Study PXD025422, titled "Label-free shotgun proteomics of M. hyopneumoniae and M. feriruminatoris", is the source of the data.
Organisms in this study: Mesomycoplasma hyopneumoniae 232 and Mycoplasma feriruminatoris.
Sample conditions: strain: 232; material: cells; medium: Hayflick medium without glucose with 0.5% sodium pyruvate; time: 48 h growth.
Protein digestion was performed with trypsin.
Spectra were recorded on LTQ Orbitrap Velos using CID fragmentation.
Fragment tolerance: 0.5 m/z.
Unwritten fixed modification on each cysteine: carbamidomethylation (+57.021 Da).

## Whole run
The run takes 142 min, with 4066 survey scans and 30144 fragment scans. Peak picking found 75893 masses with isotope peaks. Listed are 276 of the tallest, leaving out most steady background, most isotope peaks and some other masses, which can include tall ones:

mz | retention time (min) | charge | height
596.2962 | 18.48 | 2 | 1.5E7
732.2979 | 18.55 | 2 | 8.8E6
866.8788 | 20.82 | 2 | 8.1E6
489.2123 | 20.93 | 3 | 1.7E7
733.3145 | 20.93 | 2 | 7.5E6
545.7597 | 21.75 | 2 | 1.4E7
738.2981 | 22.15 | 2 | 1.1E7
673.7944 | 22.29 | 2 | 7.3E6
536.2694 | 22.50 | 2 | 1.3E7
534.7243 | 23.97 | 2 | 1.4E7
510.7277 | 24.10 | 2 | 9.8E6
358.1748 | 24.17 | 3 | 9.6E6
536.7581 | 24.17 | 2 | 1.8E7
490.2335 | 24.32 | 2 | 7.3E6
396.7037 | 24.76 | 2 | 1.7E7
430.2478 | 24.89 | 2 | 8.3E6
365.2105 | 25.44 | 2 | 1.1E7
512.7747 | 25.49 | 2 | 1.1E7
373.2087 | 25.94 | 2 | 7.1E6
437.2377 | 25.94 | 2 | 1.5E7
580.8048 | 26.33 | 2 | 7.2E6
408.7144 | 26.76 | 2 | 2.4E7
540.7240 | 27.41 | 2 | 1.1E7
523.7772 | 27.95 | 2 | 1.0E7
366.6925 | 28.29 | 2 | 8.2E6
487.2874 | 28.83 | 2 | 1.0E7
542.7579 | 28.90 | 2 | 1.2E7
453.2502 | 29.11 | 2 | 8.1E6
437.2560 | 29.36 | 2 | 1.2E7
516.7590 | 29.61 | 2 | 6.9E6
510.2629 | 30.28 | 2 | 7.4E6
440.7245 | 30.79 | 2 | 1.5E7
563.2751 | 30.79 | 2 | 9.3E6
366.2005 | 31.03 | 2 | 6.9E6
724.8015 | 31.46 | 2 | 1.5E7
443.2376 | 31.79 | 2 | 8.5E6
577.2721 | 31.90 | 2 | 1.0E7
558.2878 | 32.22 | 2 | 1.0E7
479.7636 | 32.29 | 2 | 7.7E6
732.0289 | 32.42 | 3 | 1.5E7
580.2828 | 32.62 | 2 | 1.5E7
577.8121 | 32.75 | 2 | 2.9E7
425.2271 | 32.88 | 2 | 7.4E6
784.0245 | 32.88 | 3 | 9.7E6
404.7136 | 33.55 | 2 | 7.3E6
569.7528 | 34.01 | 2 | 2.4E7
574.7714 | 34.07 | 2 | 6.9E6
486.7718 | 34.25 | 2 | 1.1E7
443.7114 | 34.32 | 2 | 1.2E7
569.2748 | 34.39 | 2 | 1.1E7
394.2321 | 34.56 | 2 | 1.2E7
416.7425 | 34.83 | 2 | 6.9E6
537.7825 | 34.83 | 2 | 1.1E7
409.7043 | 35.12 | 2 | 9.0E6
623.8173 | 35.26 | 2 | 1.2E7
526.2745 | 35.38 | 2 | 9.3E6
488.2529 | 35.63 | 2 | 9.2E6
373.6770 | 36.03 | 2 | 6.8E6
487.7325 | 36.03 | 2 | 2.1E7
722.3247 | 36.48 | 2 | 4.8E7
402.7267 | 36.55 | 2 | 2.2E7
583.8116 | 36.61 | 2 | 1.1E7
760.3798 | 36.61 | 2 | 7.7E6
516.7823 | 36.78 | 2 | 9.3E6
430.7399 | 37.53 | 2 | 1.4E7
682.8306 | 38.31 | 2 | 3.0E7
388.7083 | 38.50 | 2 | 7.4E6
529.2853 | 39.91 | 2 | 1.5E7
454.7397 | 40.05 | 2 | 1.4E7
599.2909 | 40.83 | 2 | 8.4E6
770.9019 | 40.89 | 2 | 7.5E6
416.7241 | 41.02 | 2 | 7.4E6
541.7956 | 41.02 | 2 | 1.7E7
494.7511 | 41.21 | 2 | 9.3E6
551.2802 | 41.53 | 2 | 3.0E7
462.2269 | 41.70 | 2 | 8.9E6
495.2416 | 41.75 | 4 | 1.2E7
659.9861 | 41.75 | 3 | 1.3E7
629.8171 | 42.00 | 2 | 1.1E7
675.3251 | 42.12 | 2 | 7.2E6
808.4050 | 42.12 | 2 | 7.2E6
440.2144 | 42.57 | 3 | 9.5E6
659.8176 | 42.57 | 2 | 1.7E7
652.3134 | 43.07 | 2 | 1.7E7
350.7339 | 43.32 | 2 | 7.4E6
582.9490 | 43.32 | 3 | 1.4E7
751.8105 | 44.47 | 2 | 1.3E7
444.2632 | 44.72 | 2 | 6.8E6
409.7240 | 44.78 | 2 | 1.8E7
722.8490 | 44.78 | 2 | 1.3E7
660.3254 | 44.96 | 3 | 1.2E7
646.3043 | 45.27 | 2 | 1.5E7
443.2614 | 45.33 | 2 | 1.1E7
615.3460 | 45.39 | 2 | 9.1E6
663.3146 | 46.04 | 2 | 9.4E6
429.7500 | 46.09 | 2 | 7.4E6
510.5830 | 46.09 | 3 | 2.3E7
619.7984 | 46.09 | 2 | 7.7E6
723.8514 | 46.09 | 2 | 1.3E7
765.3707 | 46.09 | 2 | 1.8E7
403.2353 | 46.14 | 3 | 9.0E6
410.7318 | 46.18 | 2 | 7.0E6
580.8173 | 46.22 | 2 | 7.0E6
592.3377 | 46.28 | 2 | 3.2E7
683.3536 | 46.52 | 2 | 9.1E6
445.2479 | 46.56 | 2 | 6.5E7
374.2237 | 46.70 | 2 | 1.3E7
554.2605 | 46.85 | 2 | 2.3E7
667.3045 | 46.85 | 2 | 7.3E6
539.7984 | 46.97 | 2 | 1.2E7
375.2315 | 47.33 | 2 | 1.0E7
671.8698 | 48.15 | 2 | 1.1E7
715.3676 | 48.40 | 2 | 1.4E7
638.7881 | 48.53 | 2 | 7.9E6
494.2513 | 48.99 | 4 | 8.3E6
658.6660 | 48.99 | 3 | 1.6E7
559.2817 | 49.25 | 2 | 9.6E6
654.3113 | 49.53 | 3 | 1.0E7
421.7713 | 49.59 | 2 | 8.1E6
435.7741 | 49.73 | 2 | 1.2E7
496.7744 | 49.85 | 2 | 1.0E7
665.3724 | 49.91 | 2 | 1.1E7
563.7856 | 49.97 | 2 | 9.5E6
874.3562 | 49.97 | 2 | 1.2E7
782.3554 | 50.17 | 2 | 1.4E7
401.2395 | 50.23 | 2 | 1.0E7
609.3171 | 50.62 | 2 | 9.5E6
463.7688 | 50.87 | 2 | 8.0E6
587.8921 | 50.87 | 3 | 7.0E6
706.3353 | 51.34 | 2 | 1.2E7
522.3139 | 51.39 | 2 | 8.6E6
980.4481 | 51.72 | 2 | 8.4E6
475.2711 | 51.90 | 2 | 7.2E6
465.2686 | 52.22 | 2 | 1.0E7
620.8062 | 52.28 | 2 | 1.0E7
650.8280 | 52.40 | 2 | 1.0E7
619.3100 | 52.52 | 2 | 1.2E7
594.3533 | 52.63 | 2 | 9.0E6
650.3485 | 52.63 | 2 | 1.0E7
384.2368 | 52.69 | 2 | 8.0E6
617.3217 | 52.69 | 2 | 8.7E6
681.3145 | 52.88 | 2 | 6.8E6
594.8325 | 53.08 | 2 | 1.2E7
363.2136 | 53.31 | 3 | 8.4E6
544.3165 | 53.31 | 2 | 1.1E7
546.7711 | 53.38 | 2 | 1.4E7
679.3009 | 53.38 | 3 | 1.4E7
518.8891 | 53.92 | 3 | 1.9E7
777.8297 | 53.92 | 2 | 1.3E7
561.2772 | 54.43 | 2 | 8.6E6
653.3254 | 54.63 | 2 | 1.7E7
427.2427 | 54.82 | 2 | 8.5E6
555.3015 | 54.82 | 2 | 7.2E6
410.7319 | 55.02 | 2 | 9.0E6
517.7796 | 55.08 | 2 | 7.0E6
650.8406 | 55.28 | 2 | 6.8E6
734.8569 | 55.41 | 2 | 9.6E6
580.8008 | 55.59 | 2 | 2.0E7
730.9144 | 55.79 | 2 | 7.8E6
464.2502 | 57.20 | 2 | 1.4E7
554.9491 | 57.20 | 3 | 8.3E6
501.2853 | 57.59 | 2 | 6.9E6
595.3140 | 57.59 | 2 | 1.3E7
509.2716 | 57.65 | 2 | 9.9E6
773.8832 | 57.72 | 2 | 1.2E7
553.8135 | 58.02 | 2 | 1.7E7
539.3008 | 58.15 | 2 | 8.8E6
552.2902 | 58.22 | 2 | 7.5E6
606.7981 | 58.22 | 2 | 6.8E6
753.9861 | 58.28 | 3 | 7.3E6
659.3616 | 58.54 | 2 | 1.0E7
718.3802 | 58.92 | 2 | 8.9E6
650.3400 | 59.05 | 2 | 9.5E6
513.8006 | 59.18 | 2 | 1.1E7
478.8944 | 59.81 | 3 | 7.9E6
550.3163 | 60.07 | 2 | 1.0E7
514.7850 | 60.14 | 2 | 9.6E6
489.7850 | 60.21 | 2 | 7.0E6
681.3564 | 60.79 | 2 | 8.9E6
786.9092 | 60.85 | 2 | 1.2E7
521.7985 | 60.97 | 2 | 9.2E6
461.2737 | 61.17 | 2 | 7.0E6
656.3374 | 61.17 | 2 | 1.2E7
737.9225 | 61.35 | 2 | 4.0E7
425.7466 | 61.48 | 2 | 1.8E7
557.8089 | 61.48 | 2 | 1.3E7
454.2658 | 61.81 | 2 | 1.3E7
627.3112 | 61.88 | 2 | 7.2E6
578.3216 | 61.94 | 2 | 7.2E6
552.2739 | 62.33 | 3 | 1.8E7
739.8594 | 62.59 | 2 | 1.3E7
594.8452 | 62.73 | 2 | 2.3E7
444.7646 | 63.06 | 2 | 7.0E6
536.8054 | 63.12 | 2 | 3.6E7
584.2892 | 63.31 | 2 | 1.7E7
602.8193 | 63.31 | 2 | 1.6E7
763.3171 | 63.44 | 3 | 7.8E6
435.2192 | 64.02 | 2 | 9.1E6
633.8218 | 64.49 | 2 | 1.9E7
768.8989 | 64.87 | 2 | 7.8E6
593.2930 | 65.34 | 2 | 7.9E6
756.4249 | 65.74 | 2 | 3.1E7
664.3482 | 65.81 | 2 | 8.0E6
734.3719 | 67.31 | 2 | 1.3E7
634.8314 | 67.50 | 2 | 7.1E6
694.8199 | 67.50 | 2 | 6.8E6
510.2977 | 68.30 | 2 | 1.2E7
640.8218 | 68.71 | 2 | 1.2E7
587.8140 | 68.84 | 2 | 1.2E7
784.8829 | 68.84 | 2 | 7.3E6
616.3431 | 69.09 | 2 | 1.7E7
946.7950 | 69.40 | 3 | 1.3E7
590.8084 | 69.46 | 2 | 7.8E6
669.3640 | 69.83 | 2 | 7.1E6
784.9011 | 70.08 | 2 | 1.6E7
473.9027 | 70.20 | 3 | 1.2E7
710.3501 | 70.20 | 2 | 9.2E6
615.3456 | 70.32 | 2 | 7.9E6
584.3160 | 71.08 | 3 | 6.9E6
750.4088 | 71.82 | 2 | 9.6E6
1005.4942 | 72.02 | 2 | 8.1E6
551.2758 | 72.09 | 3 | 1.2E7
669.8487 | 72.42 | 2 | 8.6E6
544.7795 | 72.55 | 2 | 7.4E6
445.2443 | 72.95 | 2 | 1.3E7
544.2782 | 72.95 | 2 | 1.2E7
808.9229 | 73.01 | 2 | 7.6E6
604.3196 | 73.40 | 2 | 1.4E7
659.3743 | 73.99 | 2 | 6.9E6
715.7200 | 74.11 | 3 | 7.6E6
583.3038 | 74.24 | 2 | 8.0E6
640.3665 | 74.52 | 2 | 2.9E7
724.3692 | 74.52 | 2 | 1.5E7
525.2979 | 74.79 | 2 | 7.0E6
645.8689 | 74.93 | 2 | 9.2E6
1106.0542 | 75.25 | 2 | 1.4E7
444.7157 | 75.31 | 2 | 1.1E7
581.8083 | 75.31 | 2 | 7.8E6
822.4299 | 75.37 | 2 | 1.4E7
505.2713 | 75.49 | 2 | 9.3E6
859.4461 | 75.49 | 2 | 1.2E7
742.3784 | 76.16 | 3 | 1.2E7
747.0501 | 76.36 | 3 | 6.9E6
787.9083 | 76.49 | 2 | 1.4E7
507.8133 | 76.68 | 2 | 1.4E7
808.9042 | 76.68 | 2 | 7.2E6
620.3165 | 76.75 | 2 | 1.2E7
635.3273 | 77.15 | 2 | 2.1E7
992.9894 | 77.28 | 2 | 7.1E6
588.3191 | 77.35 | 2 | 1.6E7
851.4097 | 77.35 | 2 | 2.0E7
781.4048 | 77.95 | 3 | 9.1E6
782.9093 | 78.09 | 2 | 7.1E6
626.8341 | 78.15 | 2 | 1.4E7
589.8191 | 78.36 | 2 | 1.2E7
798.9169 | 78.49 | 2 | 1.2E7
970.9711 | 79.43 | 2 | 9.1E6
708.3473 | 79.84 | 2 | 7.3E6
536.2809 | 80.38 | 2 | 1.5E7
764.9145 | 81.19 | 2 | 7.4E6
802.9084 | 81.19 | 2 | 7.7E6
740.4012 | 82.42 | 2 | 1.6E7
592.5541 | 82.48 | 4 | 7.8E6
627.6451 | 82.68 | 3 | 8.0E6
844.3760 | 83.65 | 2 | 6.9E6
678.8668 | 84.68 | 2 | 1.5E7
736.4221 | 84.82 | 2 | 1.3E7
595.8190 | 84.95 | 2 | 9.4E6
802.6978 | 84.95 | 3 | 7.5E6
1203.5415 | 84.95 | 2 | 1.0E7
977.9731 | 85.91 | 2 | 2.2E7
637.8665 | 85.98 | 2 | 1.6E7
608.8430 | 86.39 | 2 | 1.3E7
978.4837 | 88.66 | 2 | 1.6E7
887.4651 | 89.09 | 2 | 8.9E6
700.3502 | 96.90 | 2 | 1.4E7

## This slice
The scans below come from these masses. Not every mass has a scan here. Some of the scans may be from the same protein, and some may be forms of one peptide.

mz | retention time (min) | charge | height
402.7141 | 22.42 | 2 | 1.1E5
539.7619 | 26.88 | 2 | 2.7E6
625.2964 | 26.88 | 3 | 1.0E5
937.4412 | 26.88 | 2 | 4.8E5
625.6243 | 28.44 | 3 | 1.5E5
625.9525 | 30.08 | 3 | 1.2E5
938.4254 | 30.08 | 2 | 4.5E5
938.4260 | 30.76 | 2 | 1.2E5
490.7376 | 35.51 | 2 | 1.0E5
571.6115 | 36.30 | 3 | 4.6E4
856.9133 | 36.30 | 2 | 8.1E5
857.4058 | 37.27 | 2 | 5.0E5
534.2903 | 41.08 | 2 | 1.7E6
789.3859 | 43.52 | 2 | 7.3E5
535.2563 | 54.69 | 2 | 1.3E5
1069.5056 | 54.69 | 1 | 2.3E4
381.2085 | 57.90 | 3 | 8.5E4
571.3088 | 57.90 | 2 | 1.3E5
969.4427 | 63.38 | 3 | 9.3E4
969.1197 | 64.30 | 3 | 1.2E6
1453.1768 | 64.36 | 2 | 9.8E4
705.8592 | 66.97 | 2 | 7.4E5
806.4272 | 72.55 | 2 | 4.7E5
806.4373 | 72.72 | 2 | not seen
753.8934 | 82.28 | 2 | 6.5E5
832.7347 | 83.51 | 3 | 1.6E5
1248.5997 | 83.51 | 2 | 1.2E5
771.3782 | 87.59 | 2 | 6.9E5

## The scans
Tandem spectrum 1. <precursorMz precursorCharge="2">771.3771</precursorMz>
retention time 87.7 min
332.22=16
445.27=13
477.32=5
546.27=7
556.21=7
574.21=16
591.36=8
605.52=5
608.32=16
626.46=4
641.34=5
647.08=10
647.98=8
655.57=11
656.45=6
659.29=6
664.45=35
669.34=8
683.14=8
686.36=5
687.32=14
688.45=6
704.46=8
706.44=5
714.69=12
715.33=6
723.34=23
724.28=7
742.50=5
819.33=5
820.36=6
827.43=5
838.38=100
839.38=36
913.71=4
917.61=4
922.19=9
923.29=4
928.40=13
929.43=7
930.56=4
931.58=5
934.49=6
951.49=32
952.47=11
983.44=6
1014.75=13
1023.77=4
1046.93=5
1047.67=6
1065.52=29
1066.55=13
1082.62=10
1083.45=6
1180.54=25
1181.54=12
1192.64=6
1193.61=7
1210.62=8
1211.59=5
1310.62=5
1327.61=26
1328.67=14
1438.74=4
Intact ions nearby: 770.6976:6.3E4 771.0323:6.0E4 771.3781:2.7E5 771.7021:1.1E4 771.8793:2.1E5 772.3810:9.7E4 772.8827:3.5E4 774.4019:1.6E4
Matched peaks:
ion	m/z
y3+	332.22
y4+	445.27
b4+	477.32
b5-NH3+	574.21
y5+	608.32
y11++	664.45
b6-H2O+	686.36
b6-NH3+	687.32
b6-NH3+ isotope	688.45
b6+	704.46
y12++	714.69
y6+	723.34
y6+ isotope	724.28
b7+	819.33
y7-H2O+	820.36
y7+	838.38
y7+ isotope	839.38
y8+	951.49
y8+ isotope	952.47
y9+	1065.52
y9+ isotope	1066.55
y10+	1180.54
y10+ isotope	1181.54
b10-H2O+	1192.64
b10-NH3+	1193.61
b10+	1210.62
b10+ isotope	1211.59
y11-NH3+	1310.62
y11+	1327.61
y11+ isotope	1328.67
Best match: LTFDNLDDYLGQK, probability 0.99
Source protein: DUF1410 domain-containing protein (mhp446, Q600K9, Mesomycoplasma hyopneumoniae)

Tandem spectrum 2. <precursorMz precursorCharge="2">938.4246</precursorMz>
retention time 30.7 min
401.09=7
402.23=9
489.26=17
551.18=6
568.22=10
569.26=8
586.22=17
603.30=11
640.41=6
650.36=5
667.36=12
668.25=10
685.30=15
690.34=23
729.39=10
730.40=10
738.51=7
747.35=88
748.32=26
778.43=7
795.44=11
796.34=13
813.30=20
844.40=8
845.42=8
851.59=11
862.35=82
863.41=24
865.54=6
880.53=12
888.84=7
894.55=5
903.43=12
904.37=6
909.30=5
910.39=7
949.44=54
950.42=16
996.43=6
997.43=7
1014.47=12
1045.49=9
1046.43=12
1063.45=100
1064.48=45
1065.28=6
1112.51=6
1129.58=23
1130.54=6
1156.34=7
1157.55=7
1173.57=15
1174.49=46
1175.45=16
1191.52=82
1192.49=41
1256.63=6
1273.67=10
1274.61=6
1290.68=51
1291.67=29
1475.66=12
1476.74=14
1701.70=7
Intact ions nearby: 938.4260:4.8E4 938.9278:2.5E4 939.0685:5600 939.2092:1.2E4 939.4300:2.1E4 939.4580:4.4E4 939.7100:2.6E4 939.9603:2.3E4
Matched peaks:
ion	m/z
b4+	401.09
y3+	402.23
y4+	489.26
b6-H2O+	568.22
b6+	586.22
y5+	603.30
b7-H2O+	667.36
b7+	685.30
y6+	690.34
y7-H2O+ or y14-H2O++	729.39
y7-NH3+	730.40
y14++	738.51
y7+	747.35
y7+ isotope	748.32
b8-H2O+	795.44
b8-NH3+	796.34
b8+	813.30
y8-H2O+	844.40
y8+	862.35
y8+ isotope	863.41
y17++	888.84
b9-H2O+	909.30
b9-NH3+	910.39
y9+	949.44
y9+ isotope	950.42
b10-H2O+	996.43
b10-NH3+	997.43
b10+	1014.47
y10-H2O+	1045.49
y10-NH3+	1046.43
y10+	1063.45
y10+ isotope	1064.48
b11-NH3+	1112.51
b11+	1129.58
b11+ isotope	1130.54
y11-H2O+	1173.57
y11-NH3+	1174.49
y11-NH3+ isotope	1175.45
y11+	1191.52
y11+ isotope	1192.49
b13-NH3+	1256.63
y12+	1290.68
y12+ isotope	1291.67
y14+	1475.66
Best match: VGEN(deam)GQVQNSN(deam)GSNSNLR, probability 0.90
Source protein: DUF1410 domain-containing protein (mhp446, Q600K9, Mesomycoplasma hyopneumoniae)

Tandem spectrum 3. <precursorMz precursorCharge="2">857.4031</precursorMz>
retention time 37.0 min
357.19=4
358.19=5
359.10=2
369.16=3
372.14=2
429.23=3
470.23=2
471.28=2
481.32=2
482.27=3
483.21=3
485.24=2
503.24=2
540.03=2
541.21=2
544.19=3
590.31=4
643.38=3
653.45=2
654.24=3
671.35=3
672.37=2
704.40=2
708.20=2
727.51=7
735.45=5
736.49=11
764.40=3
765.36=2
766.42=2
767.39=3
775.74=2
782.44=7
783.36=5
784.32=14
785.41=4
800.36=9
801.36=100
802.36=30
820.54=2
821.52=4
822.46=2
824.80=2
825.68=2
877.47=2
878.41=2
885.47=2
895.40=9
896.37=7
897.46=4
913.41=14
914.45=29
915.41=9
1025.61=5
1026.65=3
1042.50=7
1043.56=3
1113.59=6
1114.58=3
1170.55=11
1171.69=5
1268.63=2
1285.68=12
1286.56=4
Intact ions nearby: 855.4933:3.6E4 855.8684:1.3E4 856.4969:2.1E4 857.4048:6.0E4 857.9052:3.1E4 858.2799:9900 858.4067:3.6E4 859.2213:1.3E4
Matched peaks:
ion	m/z
y3-NH3+	372.14
b4+	429.23
y4-H2O+	485.24
y4+	503.24
b5+	544.19
y5+	590.31
y12++	643.38
b7-H2O+	654.24
y6+	704.40
y14++	736.49
b8-H2O+	782.44
y7-NH3+	784.32
y7-NH3+ isotope	785.41
b8+	800.36
y7+	801.36
y7+ isotope	802.36
b9-H2O+	895.40
b9+	913.41
y8+	914.45
y8+ isotope	915.41
y9+	1042.50
y9+ isotope	1043.56
y10+	1113.59
y10+ isotope	1114.58
y11+	1170.55
y11+ isotope	1171.69
y12-NH3+	1268.63
y12+	1285.68
y12+ isotope	1286.56
Best match: LEGEN(deam)GAQLPNSNQNK, probability 0.98
Source protein: DUF1410 domain-containing protein (mhp446, Q600K9, Mesomycoplasma hyopneumoniae)

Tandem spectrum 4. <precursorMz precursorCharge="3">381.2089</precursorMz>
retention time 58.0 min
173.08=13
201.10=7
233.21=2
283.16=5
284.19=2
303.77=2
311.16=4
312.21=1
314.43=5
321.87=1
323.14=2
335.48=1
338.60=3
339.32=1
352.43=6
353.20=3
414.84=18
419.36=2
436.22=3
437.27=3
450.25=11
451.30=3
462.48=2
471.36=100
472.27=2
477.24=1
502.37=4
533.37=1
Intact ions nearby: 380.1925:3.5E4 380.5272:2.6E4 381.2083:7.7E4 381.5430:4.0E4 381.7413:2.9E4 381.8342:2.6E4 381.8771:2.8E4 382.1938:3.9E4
Matched peaks:
ion	m/z
a2+	173.08
b2+	201.10
y7++	414.84
y8++	471.36
Best match: SLLASHNPFR, probability 0.99
Source protein: DUF1410 domain-containing protein (mhp446, Q600K9, Mesomycoplasma hyopneumoniae)

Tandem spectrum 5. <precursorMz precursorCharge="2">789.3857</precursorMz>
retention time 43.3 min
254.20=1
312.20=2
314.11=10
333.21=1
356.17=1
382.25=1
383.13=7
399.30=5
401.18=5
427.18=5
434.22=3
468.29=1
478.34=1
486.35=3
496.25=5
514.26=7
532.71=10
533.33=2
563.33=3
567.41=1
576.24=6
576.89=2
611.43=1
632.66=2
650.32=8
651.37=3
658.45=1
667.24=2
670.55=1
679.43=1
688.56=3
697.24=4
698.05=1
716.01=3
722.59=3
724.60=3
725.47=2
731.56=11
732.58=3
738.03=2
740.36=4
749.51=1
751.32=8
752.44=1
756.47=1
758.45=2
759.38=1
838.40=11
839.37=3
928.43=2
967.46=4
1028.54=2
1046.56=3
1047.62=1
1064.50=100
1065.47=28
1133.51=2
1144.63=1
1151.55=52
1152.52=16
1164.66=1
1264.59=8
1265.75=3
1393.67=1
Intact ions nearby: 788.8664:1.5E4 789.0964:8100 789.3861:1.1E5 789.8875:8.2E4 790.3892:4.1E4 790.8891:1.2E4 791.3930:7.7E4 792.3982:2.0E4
Matched peaks:
ion	m/z
b3+	314.11
y3+	333.21
a4+	399.30
b4+	427.18
y4+	434.22
a5+	486.35
b5-H2O+	496.25
b5+	514.26
y10++	532.71
y5+	563.33
y11++	576.24
y6+	650.32
y6+ isotope	651.37
y13++	697.24
b7+	740.36
y7+	751.32
y7+ isotope	752.44
y8+	838.40
y8+ isotope	839.37
b9+	928.43
y9+	967.46
y10-H2O+	1046.56
y10-H2O+ isotope	1047.62
y10+	1064.50
y10+ isotope	1065.47
y11+	1151.55
y11+ isotope	1152.52
y12+	1264.59
y12+ isotope	1265.75
Best match: LAEISPESTSETSAR, probability 0.99
Source protein: DUF1410 domain-containing protein (mhp446, Q600K9, Mesomycoplasma hyopneumoniae)

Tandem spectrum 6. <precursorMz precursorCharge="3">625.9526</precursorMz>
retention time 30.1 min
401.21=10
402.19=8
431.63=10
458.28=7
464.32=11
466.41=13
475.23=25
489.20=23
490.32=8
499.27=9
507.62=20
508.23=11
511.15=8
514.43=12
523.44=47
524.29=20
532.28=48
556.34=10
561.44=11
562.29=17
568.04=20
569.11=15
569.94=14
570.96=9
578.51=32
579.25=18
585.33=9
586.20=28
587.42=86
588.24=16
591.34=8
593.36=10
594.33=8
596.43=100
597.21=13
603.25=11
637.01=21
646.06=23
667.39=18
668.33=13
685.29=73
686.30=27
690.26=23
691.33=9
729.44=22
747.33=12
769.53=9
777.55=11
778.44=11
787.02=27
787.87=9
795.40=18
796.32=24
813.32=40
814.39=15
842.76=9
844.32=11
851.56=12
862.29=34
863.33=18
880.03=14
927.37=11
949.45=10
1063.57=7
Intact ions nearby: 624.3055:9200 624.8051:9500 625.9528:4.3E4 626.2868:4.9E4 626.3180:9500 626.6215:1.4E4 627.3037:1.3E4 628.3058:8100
The same neutral mass as scan 2, in a different charge state. Shared peaks include scan 2's y3+, y4+, y5+, y6+, y7+, y8+, y9+ and y10+.
Matched peaks:
ion	m/z
y3+	402.19
b5+	458.28
b9++	464.32
y9++	475.23
y4+	489.20
y4+ isotope	490.32
b10++	507.62
y10++	532.28
b6+	586.20
y11++	596.43
y5+	603.25
b7+	685.29
b7+ isotope	686.30
y6+	690.26
y6+ isotope	691.33
y7+	747.33
b8-NH3+ or y15++	796.32
b8+	813.32
b8+ isotope	814.39
y8-H2O+	844.32
b17++ or y16-H2O++	851.56
y8+	862.29
y8+ isotope	863.33
b9+	927.37
y9+	949.45
y10+	1063.57
Best match: VGEN(deam)GQVQNSN(deam)GSNSNLR, probability 0.85
Source protein: DUF1410 domain-containing protein (mhp446, Q600K9, Mesomycoplasma hyopneumoniae)

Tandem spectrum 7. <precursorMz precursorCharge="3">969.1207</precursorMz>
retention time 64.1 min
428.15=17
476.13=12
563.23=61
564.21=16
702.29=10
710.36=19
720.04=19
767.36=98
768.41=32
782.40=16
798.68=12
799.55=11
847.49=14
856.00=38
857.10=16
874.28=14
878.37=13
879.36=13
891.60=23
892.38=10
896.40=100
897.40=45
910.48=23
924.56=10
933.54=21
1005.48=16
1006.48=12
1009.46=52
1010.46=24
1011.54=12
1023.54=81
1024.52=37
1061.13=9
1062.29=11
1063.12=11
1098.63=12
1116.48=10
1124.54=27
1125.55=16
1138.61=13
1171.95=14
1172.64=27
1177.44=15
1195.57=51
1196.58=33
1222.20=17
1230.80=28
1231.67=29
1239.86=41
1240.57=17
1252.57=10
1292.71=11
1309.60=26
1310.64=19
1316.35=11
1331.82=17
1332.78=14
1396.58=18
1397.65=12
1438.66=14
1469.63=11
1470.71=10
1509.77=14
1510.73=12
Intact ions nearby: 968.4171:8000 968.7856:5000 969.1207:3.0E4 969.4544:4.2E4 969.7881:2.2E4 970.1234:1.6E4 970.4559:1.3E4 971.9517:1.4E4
Matched peaks:
ion	m/z
b4+	428.15
y4+	476.13
y5+	563.23
y5+ isotope	564.21
y6+	710.36
b13++	720.04
y7+	767.36
y7+ isotope	768.41
b7+	782.40
y16++	856.00
y8-H2O+	878.37
y8-NH3+	879.36
y17++	891.60
y8+	896.40
y8+ isotope	897.40
b8+	910.48
b19++ or b9-H2O+	1005.48
y9+	1009.46
y9+ isotope	1010.46
b9+	1023.54
b9+ isotope	1024.52
b20-H2O++	1061.13
b21++	1098.63
b10+	1124.54
b10+ isotope	1125.55
y10+	1138.61
b22++	1171.95
b11+	1195.57
b11+ isotope	1196.58
y23++	1239.86
y11+	1252.57
y12+ or b12+	1309.60
b25++	1316.35
y13+	1396.58
y13+ isotope	1397.65
b13+	1438.66
b14+	1509.77
b14+ isotope	1510.73
Best match: VAEQPQEQITANEASGNEIEGFSNSQK, probability 0.99
Source protein: DUF1410 domain-containing protein (mhp446, Q600K9, Mesomycoplasma hyopneumoniae)

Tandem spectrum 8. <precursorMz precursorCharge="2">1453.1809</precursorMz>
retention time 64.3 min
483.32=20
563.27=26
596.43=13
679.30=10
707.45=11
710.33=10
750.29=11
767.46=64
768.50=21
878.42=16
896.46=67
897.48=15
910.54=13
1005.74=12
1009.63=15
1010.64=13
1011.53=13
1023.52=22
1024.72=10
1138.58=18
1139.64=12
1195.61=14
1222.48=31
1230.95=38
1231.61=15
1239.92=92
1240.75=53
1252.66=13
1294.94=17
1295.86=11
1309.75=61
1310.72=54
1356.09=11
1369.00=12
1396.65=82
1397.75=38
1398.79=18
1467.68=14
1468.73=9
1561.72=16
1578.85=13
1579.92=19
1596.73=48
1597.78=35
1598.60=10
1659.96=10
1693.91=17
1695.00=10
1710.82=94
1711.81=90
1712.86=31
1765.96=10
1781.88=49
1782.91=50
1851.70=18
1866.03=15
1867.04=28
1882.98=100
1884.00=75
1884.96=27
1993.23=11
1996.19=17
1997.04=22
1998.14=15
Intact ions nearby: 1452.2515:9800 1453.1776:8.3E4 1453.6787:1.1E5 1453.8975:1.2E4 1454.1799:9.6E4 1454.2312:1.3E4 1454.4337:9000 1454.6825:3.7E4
Same neutral mass as scan 7, in a different charge state and at about the same time. The peaks in common include scan 7's y6+, y7+, y8+, y9+, y10+, y11+, y13+ and y23++.
Matched peaks:
ion	m/z
y5+	563.27
y6+	710.33
y7+	767.46
y7+ isotope	768.50
y8-H2O+	878.42
y8+	896.46
y8+ isotope	897.48
b8+	910.54
y9+	1009.63
y9+ isotope	1010.64
b9+	1023.52
y10+	1138.58
y10+ isotope	1139.64
b11+	1195.61
y23++	1239.92
y11+	1252.66
y12+ or b12+	1309.75
y13+	1396.65
y13+ isotope	1397.75
y14+	1467.68
y14+ isotope	1468.73
b15-H2O+ or y15-H2O+	1578.85
y15+	1596.73
y15+ isotope	1597.78
y16+	1710.82
y16+ isotope	1711.81
y17+	1781.88
y17+ isotope	1782.91
y18+	1882.98
y18+ isotope	1884.00
Best match: VAEQPQEQITANEASGNEIEGFSNSQK, probability 0.99
Source protein: DUF1410 domain-containing protein (mhp446, Q600K9, Mesomycoplasma hyopneumoniae)

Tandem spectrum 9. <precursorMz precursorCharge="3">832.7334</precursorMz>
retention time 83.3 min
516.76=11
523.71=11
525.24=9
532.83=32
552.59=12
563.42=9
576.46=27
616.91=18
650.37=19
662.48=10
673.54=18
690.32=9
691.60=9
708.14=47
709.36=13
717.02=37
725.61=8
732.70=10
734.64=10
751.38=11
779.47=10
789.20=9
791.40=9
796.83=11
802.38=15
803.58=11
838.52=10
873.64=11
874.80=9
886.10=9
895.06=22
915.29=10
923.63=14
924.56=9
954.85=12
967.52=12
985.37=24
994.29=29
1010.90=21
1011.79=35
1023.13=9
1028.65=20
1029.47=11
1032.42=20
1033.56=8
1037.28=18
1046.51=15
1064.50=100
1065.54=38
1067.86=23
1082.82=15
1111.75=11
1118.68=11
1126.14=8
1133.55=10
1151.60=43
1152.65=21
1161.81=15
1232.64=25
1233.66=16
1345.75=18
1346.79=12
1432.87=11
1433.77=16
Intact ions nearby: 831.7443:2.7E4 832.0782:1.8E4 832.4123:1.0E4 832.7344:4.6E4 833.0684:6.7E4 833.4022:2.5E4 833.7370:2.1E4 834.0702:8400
Relative to scan 5, the neutral mass is about 918.42 Da heavier. Shared peaks include that scan's y6+, y7+, y8+, y9+, y10+, y10++, y11+ and y11++. Moved by the same mass: scan 5's b3+ to 1232.64 (b11+ here), b4+ to 1345.75 (b12+ here).
Matched peaks:
ion	m/z
y10++	532.83
y5+	563.42
y11++	576.46
b11++	616.91
y6+	650.37
b12++	673.54
b6-H2O+	690.32
b13-H2O++	708.14
b13++	717.02
y7+	751.38
y8+	838.52
b16++	873.64
y17++	895.06
y9+	967.52
y19++	994.29
b19-H2O++	1023.13
b9+ or b19++	1032.42
y10-H2O+	1046.51
y10+	1064.50
y10+ isotope	1065.54
b20++	1082.82
b21++	1126.14
y11+	1151.60
y11+ isotope	1152.65
b22++	1161.81
b11+	1232.64
b11+ isotope	1233.66
b12+	1345.75
b12+ isotope	1346.79
Best match: QFFSPTPNLAEISPESTSETSAR, probability 0.99
Source protein: DUF1410 domain-containing protein (mhp446, Q600K9, Mesomycoplasma hyopneumoniae)

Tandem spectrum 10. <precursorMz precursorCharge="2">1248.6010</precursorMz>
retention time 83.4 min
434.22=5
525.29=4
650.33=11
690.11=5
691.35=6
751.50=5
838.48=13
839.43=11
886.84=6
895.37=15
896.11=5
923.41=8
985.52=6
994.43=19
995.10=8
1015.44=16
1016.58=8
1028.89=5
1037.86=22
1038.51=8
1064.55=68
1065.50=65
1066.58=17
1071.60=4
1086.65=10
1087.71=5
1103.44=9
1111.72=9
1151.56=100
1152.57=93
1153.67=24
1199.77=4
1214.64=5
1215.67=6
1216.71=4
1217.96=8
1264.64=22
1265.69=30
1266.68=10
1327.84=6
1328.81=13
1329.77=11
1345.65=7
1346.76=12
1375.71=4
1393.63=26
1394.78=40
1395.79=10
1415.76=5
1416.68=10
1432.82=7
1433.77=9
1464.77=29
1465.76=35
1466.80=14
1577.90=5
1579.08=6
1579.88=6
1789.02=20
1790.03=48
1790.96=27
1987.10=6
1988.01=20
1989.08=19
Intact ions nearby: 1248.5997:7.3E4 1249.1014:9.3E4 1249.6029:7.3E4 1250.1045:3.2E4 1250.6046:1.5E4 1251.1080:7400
Same neutral mass as scan 9, at another charge and at about the same time. Shared peaks include that scan's b12+, y6+, y7+, y8+, y10+, y11+, y17++ and y19++.
Matched peaks:
ion	m/z
y4+	434.22
y6+	650.33
b6-NH3+	691.35
y7+	751.50
y8+	838.48
y17++	895.37
y19++	994.43
b9-NH3+	1015.44
b9-NH3+ isotope	1016.58
y20++	1037.86
y10+	1064.55
b10-NH3+	1086.65
b10-NH3+ isotope	1087.71
b10+	1103.44
y11+	1151.56
b11-H2O+	1214.64
b11-NH3+	1215.67
b11-NH3+ isotope	1216.71
y12+	1264.64
b12-H2O+	1327.84
b12+	1345.65
y13-H2O+	1375.71
y13+	1393.63
b13-NH3+	1415.76
b13+	1432.82
y14+	1464.77
y15+	1577.90
y15+ isotope	1579.08
y17+	1789.02
y19+	1987.10
Best match: QFFSPTPNLAEISPESTSETSAR, probability 0.99
Source protein: DUF1410 domain-containing protein (mhp446, Q600K9, Mesomycoplasma hyopneumoniae)

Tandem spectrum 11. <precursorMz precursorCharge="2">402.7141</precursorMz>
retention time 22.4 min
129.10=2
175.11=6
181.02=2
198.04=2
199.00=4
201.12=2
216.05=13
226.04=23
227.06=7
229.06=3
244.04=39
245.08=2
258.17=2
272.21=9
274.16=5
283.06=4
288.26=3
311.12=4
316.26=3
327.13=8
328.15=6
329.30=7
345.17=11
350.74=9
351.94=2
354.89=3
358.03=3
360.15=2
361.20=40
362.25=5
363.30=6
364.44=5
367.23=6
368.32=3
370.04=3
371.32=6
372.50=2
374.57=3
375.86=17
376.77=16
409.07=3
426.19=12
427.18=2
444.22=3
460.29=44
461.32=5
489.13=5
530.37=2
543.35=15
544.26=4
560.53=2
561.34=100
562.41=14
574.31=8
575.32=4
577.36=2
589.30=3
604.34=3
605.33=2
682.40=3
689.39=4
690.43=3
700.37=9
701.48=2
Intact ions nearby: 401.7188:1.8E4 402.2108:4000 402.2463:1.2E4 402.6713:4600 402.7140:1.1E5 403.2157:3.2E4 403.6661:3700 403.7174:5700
Matched peaks:
ion	m/z
y1+	175.11
a2+	216.05
b2-H2O+	226.04
b2+	244.04
y5-H2O++	272.21
y2+	274.16
b3-H2O+	327.13
b3+	345.17
y3+	361.20
y3+ isotope	362.25
b4-H2O+	426.19
b4+	444.22
y4+	460.29
y4+ isotope	461.32
y5-H2O+	543.35
y5+	561.34
y5+ isotope	562.41
Best match: NETVSVR, probability 0.99
Source protein: DUF1410 domain-containing protein (mhp446, Q600K9, Mesomycoplasma hyopneumoniae)

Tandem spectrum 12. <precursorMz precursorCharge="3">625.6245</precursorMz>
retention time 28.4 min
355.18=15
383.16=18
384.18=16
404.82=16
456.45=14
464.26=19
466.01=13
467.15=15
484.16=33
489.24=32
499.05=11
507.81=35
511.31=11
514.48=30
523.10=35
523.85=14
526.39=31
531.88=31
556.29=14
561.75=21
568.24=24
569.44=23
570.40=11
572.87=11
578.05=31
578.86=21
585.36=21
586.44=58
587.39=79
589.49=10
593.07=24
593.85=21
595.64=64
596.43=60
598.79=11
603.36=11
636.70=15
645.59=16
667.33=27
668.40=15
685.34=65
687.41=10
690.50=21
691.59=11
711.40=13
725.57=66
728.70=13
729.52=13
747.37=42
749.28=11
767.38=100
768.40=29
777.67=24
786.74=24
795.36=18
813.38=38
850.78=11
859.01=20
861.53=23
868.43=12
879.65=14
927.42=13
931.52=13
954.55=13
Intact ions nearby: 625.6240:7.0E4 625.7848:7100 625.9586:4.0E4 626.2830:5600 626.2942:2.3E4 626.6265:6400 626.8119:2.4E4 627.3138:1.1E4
Against scan 2, this peptide measures about 0.98 Da lighter. The peaks in common include scan 2's b7+, b8+, y4+, y5+, y6+ and y7+.
Matched peaks:
ion	m/z
b4-H2O+	383.16
b9++	464.26
y4+	489.24
b10++	507.81
y10++	531.88
b6-H2O+	568.24
y5-H2O+	585.36
y11++	595.64
y5+	603.36
y12++	645.59
b7-H2O+	667.33
b7-H2O+ isotope	668.40
b7+	685.34
y6+	690.50
y6+ isotope	691.59
y7+	747.37
y15++ or b8-H2O+	795.36
b8+	813.38
y8+	861.53
b9+	927.42
Best match: VGEN(deam)GQVQNSNGSNSNLR, probability 0.90; else VGENGQ(deam)VQNSNGSNSNLR, probability 0.05
These differ only in where the modification sits.
Source protein: DUF1410 domain-containing protein (mhp446, Q600K9, Mesomycoplasma hyopneumoniae)

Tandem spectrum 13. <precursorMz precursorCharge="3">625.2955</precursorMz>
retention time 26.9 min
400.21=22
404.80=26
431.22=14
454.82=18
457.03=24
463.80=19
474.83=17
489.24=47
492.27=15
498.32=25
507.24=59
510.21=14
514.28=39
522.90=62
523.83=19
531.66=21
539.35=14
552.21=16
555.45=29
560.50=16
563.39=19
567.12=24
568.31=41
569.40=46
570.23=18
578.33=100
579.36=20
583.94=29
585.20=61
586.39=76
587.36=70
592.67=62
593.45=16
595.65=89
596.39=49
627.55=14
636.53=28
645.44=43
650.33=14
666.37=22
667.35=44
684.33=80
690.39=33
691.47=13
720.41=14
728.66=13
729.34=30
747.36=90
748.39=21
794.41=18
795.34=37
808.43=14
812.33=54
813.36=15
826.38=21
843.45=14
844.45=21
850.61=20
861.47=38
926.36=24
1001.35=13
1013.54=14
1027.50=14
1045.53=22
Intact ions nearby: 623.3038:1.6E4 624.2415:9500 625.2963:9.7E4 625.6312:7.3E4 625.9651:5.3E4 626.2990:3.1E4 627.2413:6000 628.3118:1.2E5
Relative to scan 12, the neutral mass is about 0.99 Da lighter. Recurring here: that scan's b9++, y4+, y6+, y7+, y8+, y10++, y11++ and y12++.
Matched peaks:
ion	m/z
b4+	400.21
y8++	431.22
b9-H2O++	454.82
b9++	463.80
y9++	474.83
y4+	489.24
b10-H2O++	498.32
b10++	507.24
y10++	531.66
b12-H2O++	583.94
b6+	585.20
b12++	592.67
y11++	595.65
b13++ or y12-H2O++	636.53
y12++	645.44
b7+	684.33
y6+	690.39
y6+ isotope	691.47
y7+	747.36
y7+ isotope	748.39
y15++ or b8-NH3+	795.34
b8+	812.33
b8+ isotope	813.36
b17++ or y16-H2O++	850.61
y8+	861.47
b9+	926.36
b10+	1013.54
Best match: VGENGQVQNSNGSNSNLR, probability 0.99
Source protein: DUF1410 domain-containing protein (mhp446, Q600K9, Mesomycoplasma hyopneumoniae)

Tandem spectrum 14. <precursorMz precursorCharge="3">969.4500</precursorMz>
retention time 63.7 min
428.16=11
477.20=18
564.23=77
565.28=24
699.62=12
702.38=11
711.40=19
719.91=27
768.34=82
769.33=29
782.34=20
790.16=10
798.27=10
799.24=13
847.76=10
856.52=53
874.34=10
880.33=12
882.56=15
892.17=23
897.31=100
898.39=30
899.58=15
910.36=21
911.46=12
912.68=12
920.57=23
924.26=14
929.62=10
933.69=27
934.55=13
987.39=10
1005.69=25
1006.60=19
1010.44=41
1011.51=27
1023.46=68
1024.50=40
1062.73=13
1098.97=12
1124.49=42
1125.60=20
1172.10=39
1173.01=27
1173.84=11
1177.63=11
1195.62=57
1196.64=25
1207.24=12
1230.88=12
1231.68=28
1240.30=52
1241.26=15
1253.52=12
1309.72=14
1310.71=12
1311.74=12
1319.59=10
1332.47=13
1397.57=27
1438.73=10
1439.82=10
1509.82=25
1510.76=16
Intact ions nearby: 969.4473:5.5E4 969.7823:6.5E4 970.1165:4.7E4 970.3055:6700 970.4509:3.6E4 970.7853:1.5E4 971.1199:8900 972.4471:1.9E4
Relative to scan 8, this peptide measures about 0.98 Da heavier. Recurring here: scan 8's b8+, b9+, b11+ and y23++.
Matched peaks:
ion	m/z
b4+	428.16
y4+	477.20
y5+	564.23
y5+ isotope	565.28
y13++	699.62
b13++	719.91
y7+	768.34
y7+ isotope	769.33
b7+	782.34
y15++ or b15++	799.24
y16++	856.52
y8-NH3+	880.33
y17++	892.17
y8+	897.31
y8+ isotope	898.39
b8+	910.36
b8+ isotope	911.46
b19++	1005.69
y9+	1010.44
y9+ isotope	1011.51
b9+	1023.46
b9+ isotope	1024.50
b21++	1098.97
b10+	1124.49
b10+ isotope	1125.60
b22++	1172.10
b11-H2O+	1177.63
b11+	1195.62
b11+ isotope	1196.64
y23++	1240.30
y11+	1253.52
b12+	1309.72
b12+ isotope	1310.71
y13+	1397.57
b13+	1438.73
b13+ isotope	1439.82
b14+	1509.82
b14+ isotope	1510.76
Best match: VAEQPQEQITANEASGNEIEGFSN(deam)SQK, probability 0.65; else VAEQPQEQITANEASGNEIEGFSNSQ(deam)K, probability 0.30
These differ only in where the modification sits.
Source protein: DUF1410 domain-containing protein (mhp446, Q600K9, Mesomycoplasma hyopneumoniae)

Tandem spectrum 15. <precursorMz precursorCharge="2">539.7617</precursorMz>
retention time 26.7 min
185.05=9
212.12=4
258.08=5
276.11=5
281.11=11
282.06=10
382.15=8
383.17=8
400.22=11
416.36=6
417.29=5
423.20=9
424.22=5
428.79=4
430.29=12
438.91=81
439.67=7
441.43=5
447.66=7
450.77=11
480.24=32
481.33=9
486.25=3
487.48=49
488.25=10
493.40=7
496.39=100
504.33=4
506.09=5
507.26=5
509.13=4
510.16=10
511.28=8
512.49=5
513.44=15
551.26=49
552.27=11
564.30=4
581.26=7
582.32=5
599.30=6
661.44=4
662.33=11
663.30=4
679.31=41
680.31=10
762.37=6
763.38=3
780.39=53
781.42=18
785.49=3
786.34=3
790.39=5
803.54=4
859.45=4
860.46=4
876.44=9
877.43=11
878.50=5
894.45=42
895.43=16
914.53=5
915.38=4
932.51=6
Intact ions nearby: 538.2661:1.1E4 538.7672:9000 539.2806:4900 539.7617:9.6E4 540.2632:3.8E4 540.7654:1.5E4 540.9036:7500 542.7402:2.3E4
Matched peaks:
ion	m/z
b2+	185.05
y2-H2O+	258.08
y2+	276.11
b3-H2O+	281.11
b4-H2O+	382.15
b4+	400.22
y3+	423.20
y8++	447.66
y4+	480.24
y4+ isotope	481.33
y9++	496.39
b5-H2O+	510.16
y5+	551.26
y5+ isotope	552.27
b6-H2O+	581.26
b6+	599.30
y6-NH3+	662.33
y6-NH3+ isotope	663.30
y6+	679.31
y6+ isotope	680.31
y7-H2O+	762.37
y7+	780.39
y7+ isotope	781.42
b8-NH3+	786.34
y8-H2O+	876.44
y8-NH3+	877.43
y8-NH3+ isotope	878.50
y8+	894.45
y8+ isotope	895.43
b9+	932.51
Best match: SPNTQAGFEK, probability 0.99
Source protein: DUF1410 domain-containing protein (mhp446, Q600K9, Mesomycoplasma hyopneumoniae)

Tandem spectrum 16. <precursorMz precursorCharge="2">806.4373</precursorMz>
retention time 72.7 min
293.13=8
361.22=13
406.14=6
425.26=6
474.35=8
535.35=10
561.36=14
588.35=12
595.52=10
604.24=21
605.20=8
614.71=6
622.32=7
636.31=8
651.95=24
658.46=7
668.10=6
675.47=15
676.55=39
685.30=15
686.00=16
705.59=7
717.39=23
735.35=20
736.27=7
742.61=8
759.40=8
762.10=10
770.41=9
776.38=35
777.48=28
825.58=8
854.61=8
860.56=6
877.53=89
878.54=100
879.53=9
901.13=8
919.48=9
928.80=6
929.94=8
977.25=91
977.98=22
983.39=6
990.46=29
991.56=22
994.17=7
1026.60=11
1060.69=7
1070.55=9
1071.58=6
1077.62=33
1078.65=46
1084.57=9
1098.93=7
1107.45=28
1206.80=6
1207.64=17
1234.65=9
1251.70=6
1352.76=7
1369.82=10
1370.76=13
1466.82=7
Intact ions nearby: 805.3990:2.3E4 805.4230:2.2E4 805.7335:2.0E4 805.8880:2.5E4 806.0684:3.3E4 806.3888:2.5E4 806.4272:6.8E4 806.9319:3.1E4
Matched peaks:
ion	m/z
y3+	361.22
b3+	406.14
y4+	474.35
b4+	535.35
y5+	561.36
b5-H2O+	604.24
b5+	622.32
y6-NH3+	658.46
y6+	675.47
y12-H2O++	676.55
y12++	685.30
b6-H2O+	717.39
b6+	735.35
b6+ isotope	736.27
y7-NH3+	759.40
y7+	776.38
y8-NH3+	860.56
y8+	877.53
b8-H2O+	919.48
y9+	990.46
y9+ isotope	991.56
y10-NH3+	1060.69
y10+	1077.62
b11-NH3+	1234.65
b11+	1251.70
y12+	1369.82
Best match: IEYESITTNSLTIK, probability 0.90
Source protein: DUF1410 domain-containing protein (mhp446, Q600K9, Mesomycoplasma hyopneumoniae)

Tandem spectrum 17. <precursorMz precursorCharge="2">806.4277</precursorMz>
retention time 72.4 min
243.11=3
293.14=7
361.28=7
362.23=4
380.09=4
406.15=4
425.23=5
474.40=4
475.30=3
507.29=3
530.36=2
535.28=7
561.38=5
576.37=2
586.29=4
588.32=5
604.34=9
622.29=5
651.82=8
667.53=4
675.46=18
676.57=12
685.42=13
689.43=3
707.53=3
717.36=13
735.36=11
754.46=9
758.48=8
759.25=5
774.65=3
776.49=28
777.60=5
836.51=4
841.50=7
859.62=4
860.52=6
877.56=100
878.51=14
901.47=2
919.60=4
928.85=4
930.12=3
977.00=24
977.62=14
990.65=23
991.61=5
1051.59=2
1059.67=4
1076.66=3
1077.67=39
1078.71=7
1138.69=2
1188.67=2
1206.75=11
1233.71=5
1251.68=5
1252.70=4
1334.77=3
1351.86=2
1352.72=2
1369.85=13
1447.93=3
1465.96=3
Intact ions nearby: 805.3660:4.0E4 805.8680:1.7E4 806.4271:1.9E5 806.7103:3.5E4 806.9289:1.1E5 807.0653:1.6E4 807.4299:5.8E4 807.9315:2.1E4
Same precursor as scan 16 and at about the same time. The peaks in common include scan 16's y5+, y6+, y7+, y8+, y9+, y10+, y12+ and y12++.
Matched peaks:
ion	m/z
b2+	243.11
y3+	361.28
b3+	406.15
y4+	474.40
a4+	507.29
b4+	535.28
y5+	561.38
b5-H2O+	604.34
b5+	622.29
y6+	675.46
y12++	685.42
a6+	707.53
b6-H2O+	717.36
b6+	735.36
y7-H2O+	758.48
y7+	776.49
y7+ isotope	777.60
b7+	836.51
y8-H2O+	859.62
y8-NH3+	860.52
y8+	877.56
y8+ isotope	878.51
b8-H2O+	919.60
y9+	990.65
y9+ isotope	991.61
b9+	1051.59
y10-H2O+	1059.67
y10+	1077.67
y10+ isotope	1078.71
b10+	1138.69
y11-H2O+	1188.67
y11+	1206.75
b11-H2O+	1233.71
b11+	1251.68
b11+ isotope	1252.70
b12-H2O+	1334.77
y12+	1369.85
Best match: IEYESITTNSLTIK, probability 0.99
Source protein: DUF1410 domain-containing protein (mhp446, Q600K9, Mesomycoplasma hyopneumoniae)

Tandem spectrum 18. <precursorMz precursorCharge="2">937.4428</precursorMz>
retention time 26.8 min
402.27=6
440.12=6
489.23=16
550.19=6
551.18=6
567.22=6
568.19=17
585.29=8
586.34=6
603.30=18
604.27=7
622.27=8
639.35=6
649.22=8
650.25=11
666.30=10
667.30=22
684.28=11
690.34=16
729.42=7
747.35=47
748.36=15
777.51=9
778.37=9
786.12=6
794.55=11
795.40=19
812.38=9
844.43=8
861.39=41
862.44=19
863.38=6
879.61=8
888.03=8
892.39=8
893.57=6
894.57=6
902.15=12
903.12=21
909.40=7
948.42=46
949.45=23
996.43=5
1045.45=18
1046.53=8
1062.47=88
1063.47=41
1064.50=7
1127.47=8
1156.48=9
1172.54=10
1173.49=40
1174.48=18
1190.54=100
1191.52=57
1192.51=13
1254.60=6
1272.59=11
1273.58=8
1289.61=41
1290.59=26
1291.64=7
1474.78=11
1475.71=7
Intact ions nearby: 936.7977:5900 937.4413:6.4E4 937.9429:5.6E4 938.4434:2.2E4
Same neutral mass as scan 13, in a different charge state and at about the same time. Shared peaks include that scan's b6+, b7+, b8+, y4+, y6+, y7+ and y8+.
Matched peaks:
ion	m/z
y3+	402.27
b5-NH3+	440.12
y4+	489.23
b6-H2O+	567.22
b6-NH3+	568.19
b6+	585.29
y5+	603.30
y5+ isotope	604.27
b7-H2O+	666.30
b7-NH3+	667.30
b7+	684.28
y6+	690.34
y7+	747.35
y7+ isotope	748.36
b8+	812.38
y8-NH3+	844.43
y8+	861.39
y8+ isotope	862.44
y17++	888.03
b9-NH3+	909.40
y9+	948.42
y9+ isotope	949.45
b10-NH3+	996.43
y10-NH3+	1045.45
y10-NH3+ isotope	1046.53
y10+	1062.47
y10+ isotope	1063.47
b11+	1127.47
a12+	1156.48
y11-H2O+	1172.54
y11-NH3+	1173.49
y11-NH3+ isotope	1174.48
y11+	1190.54
y11+ isotope	1191.52
b13-NH3+	1254.60
y12-NH3+	1272.59
y12-NH3+ isotope	1273.58
y12+	1289.61
y12+ isotope	1290.59
y14+	1474.78
y14+ isotope	1475.71
Best match: VGENGQVQNSNGSNSNLR, probability 0.99
Source protein: DUF1410 domain-containing protein (mhp446, Q600K9, Mesomycoplasma hyopneumoniae)

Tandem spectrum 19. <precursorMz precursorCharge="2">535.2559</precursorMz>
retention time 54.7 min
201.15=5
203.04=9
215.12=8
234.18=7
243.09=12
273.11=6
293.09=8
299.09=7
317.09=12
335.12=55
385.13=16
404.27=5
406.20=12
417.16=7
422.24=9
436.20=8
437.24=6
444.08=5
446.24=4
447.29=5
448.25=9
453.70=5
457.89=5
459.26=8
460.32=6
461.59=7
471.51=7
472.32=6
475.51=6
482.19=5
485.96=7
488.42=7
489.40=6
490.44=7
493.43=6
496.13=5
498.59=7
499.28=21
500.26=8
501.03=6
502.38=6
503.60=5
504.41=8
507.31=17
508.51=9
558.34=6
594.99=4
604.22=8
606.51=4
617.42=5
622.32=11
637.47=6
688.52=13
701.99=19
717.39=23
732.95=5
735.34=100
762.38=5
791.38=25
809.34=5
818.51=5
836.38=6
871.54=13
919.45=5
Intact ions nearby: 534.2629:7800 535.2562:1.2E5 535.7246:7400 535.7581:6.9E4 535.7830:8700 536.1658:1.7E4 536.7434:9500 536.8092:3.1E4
Compared with scan 17, the neutral mass is about 542.34 Da lighter. The peaks in common include scan 17's b2+, b3+, b5+, b6+ and b7+. Moved by the same mass: that scan's y7+ to 234.18 (y2+ here), y8+ to 335.12 (y3+ here), y9+ to 448.25 (y4+ here).
Matched peaks:
ion	m/z
a2+	215.12
y2+	234.18
b2+	243.09
y3-H2O+	317.09
y3+	335.12
b3+	406.20
y4+	448.25
b5-H2O+	604.22
b5+	622.32
b6-H2O+	717.39
b6+	735.34
y7-H2O+	809.34
b7+	836.38
b8-H2O+	919.45
Best match: IEYESITTN, probability 0.99
Source protein: DUF1410 domain-containing protein (mhp446, Q600K9, Mesomycoplasma hyopneumoniae)

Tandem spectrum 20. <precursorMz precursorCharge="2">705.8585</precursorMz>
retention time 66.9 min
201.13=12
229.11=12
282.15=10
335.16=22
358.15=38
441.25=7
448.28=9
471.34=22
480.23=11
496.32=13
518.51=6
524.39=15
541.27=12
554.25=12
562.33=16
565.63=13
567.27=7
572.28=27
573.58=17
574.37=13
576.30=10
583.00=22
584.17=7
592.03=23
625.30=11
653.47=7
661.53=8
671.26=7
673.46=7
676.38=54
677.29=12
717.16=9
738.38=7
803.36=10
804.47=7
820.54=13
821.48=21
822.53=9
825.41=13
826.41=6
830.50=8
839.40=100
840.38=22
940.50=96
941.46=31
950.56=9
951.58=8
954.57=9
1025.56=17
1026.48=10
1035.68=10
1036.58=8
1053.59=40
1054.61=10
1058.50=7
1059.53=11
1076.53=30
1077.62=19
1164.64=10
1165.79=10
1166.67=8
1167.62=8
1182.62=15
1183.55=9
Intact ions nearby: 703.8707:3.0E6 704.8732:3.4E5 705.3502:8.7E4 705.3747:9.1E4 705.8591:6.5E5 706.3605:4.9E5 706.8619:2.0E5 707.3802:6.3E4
Matched peaks:
ion	m/z
a2+	201.13
b2+	229.11
y3+	335.16
b3+	358.15
y4+	448.28
b4+	471.34
y9-H2O++	518.51
b5-H2O+	554.25
y5+	562.33
b5+	572.28
y10++	592.03
y6+	676.38
y6+ isotope	677.29
y7+	839.40
y7+ isotope	840.38
y8+	940.50
y8+ isotope	941.46
y9+	1053.59
y9+ isotope	1054.61
b9-H2O+	1058.50
b9-NH3+	1059.53
b9+	1076.53
b9+ isotope	1077.62
y10-H2O+	1164.64
y10+	1182.62
y10+ isotope	1183.55
Best match: DIELTYNNLSTK, probability 0.99
Source protein: DUF1410 domain-containing protein (mhp446, Q600K9, Mesomycoplasma hyopneumoniae)

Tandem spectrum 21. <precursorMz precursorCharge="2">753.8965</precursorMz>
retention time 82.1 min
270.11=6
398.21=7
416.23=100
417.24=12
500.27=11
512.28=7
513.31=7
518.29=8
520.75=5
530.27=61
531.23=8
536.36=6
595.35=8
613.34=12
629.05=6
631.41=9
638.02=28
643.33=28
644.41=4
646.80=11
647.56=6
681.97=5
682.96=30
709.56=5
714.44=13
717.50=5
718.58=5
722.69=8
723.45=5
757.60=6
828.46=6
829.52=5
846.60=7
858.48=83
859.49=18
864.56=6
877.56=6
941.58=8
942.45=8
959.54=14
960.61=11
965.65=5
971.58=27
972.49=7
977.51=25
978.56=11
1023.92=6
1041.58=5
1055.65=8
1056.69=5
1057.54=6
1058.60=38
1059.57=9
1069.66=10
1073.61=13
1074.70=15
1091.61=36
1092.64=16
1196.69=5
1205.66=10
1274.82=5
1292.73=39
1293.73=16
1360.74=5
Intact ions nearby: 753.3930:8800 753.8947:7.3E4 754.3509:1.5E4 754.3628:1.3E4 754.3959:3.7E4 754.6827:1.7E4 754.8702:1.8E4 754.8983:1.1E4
Matched peaks:
ion	m/z
y4-H2O+	398.21
y4+	416.23
y4+ isotope	417.24
y5-H2O+	512.28
b5-H2O+	518.29
y5+	530.27
y5+ isotope	531.23
b5+	536.36
b6-H2O+	631.41
y12-H2O++	638.02
y6+	643.33
y6+ isotope	644.41
y12++	646.80
b8-H2O+	846.60
y8+	858.48
y8+ isotope	859.49
b8+	864.56
b9-H2O+	959.54
b9-H2O+ isotope	960.61
y9+	971.58
y9+ isotope	972.49
b9+	977.51
b9+ isotope	978.56
y10-NH3+	1041.58
y10+	1058.60
y10+ isotope	1059.57
b10-H2O+	1073.61
b10+	1091.61
b10+ isotope	1092.64
y11+	1205.66
y12-H2O+	1274.82
y12+	1292.73
y12+ isotope	1293.73
b13+	1360.74
Best match: TISFSLTNLNPGDK, probability 0.99
Source protein: DUF1410 domain-containing protein (mhp446, Q600K9, Mesomycoplasma hyopneumoniae)

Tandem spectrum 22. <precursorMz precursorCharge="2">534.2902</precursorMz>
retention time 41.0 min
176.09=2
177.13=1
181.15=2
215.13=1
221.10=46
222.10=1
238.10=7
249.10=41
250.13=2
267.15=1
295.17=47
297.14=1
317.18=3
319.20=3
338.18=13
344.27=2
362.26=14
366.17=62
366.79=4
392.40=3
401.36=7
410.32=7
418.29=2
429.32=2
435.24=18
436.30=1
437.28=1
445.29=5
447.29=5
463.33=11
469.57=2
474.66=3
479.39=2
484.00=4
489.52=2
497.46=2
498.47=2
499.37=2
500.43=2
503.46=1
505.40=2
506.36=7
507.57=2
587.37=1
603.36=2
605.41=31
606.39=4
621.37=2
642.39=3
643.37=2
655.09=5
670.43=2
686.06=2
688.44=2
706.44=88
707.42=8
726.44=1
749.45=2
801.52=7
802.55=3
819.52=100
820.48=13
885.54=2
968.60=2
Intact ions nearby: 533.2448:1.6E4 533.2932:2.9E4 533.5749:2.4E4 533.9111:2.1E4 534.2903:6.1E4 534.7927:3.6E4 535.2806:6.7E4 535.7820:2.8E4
Matched peaks:
ion	m/z
a2+	221.10
b2+	249.10
y3+	319.20
b3+	362.26
y8++	410.32
a4+	435.24
b4-H2O+	445.29
y4+	447.29
b4+	463.33
y9++	484.00
b6-H2O+	603.36
y6+	605.41
y6+ isotope	606.39
b6+	621.37
y7-H2O+	688.44
y7+	706.44
y7+ isotope	707.42
b7+	749.45
y8-H2O+	801.52
y8+	819.52
y8+ isotope	820.48
Best match: TFITSAQTAK, probability 0.99
Source protein: DUF1410 domain-containing protein (mhp446, Q600K9, Mesomycoplasma hyopneumoniae)

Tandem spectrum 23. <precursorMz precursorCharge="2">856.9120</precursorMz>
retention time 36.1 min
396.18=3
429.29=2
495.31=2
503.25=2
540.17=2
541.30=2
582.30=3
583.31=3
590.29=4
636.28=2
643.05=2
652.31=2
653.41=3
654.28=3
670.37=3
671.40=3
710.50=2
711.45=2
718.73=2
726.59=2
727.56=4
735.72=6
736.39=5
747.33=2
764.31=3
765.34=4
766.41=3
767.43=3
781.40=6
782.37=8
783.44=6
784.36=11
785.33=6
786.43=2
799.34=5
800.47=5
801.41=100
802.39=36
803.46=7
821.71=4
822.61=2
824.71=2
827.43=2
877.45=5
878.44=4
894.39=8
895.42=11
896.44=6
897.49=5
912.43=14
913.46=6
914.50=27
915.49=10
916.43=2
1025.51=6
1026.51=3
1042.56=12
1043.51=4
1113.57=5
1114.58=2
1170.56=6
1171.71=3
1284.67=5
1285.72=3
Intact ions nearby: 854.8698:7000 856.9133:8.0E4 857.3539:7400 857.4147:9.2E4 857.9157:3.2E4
Compared with scan 3, the neutral mass is about 0.98 Da lighter. Recurring here: scan 3's b4+, y4+, y5+, y7+, y8+, y9+, y10+ and y11+.
Matched peaks:
ion	m/z
b4+	429.29
y4+	503.25
b6-H2O+	582.30
b6-NH3+	583.31
y5+	590.29
b7-H2O+	653.41
b7-NH3+	654.28
b8-H2O+	781.40
b8-NH3+	782.37
y7-NH3+	784.36
y7-NH3+ isotope	785.33
b8+	799.34
y7+	801.41
y7+ isotope	802.39
b9-H2O+	894.39
b9-NH3+	895.42
b9+	912.43
b9+ isotope	913.46
y8+	914.50
y8+ isotope	915.49
y9-NH3+	1025.51
y9-NH3+ isotope	1026.51
y9+	1042.56
y9+ isotope	1043.51
y10+	1113.57
y10+ isotope	1114.58
y11+	1170.56
y11+ isotope	1171.71
y12+	1284.67
y12+ isotope	1285.72
Best match: LEGENGAQLPNSNQNK, probability 0.99
Source protein: DUF1410 domain-containing protein (mhp446, Q600K9, Mesomycoplasma hyopneumoniae)

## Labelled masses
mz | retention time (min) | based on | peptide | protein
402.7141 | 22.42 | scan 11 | NETVSVR | mhp446
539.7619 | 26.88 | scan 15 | SPNTQAGFEK | mhp446
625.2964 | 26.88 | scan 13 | VGENGQVQNSNGSNSNLR | mhp446
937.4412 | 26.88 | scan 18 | VGENGQVQNSNGSNSNLR | mhp446
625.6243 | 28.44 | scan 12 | VGEN(deam)GQVQNSNGSNSNLR (site uncertain) | mhp446
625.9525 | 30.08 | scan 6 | VGEN(deam)GQVQNSN(deam)GSNSNLR | mhp446
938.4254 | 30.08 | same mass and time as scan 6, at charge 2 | VGEN(deam)GQVQNSN(deam)GSNSNLR | mhp446
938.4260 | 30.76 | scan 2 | VGEN(deam)GQVQNSN(deam)GSNSNLR | mhp446
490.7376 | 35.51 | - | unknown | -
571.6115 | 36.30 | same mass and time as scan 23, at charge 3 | LEGENGAQLPNSNQNK | mhp446
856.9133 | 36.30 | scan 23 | LEGENGAQLPNSNQNK | mhp446
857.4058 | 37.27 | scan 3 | LEGEN(deam)GAQLPNSNQNK | mhp446
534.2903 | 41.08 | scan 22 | TFITSAQTAK | mhp446
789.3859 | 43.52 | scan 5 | LAEISPESTSETSAR | mhp446
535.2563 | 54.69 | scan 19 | IEYESITTN | mhp446
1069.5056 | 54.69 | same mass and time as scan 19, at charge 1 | IEYESITTN | mhp446
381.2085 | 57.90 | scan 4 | SLLASHNPFR | mhp446
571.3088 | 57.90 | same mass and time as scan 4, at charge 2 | SLLASHNPFR | mhp446
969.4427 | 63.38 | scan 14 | VAEQPQEQITANEASGNEIEGFSN(deam)SQK (site uncertain) | mhp446
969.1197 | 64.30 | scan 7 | VAEQPQEQITANEASGNEIEGFSNSQK | mhp446
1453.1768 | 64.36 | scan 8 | VAEQPQEQITANEASGNEIEGFSNSQK | mhp446
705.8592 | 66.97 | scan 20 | DIELTYNNLSTK | mhp446
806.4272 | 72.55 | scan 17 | IEYESITTNSLTIK | mhp446
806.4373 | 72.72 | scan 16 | IEYESITTNSLTIK | mhp446
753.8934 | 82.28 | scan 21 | TISFSLTNLNPGDK | mhp446
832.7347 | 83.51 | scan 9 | QFFSPTPNLAEISPESTSETSAR | mhp446
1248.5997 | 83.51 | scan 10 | QFFSPTPNLAEISPESTSETSAR | mhp446
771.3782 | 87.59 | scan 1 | LTFDNLDDYLGQK | mhp446

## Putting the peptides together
- Scans 1, 2, 3, 4, 5, 6, 7, 8, 9, 10, 11, 12, 13, 14, 15, 16, 17, 18, 19, 20, 21, 22 and 23: 14 peptides of DUF1410 domain-containing protein (mhp446, Q600K9, Mesomycoplasma hyopneumoniae). These scans cover residues 1144-1161, 1205-1214, 1252-1261, 1265-1303, 1319-1332, 1342-1348, 1365-1397, 1418-1433 and 1464-1490 of its 3834 residues.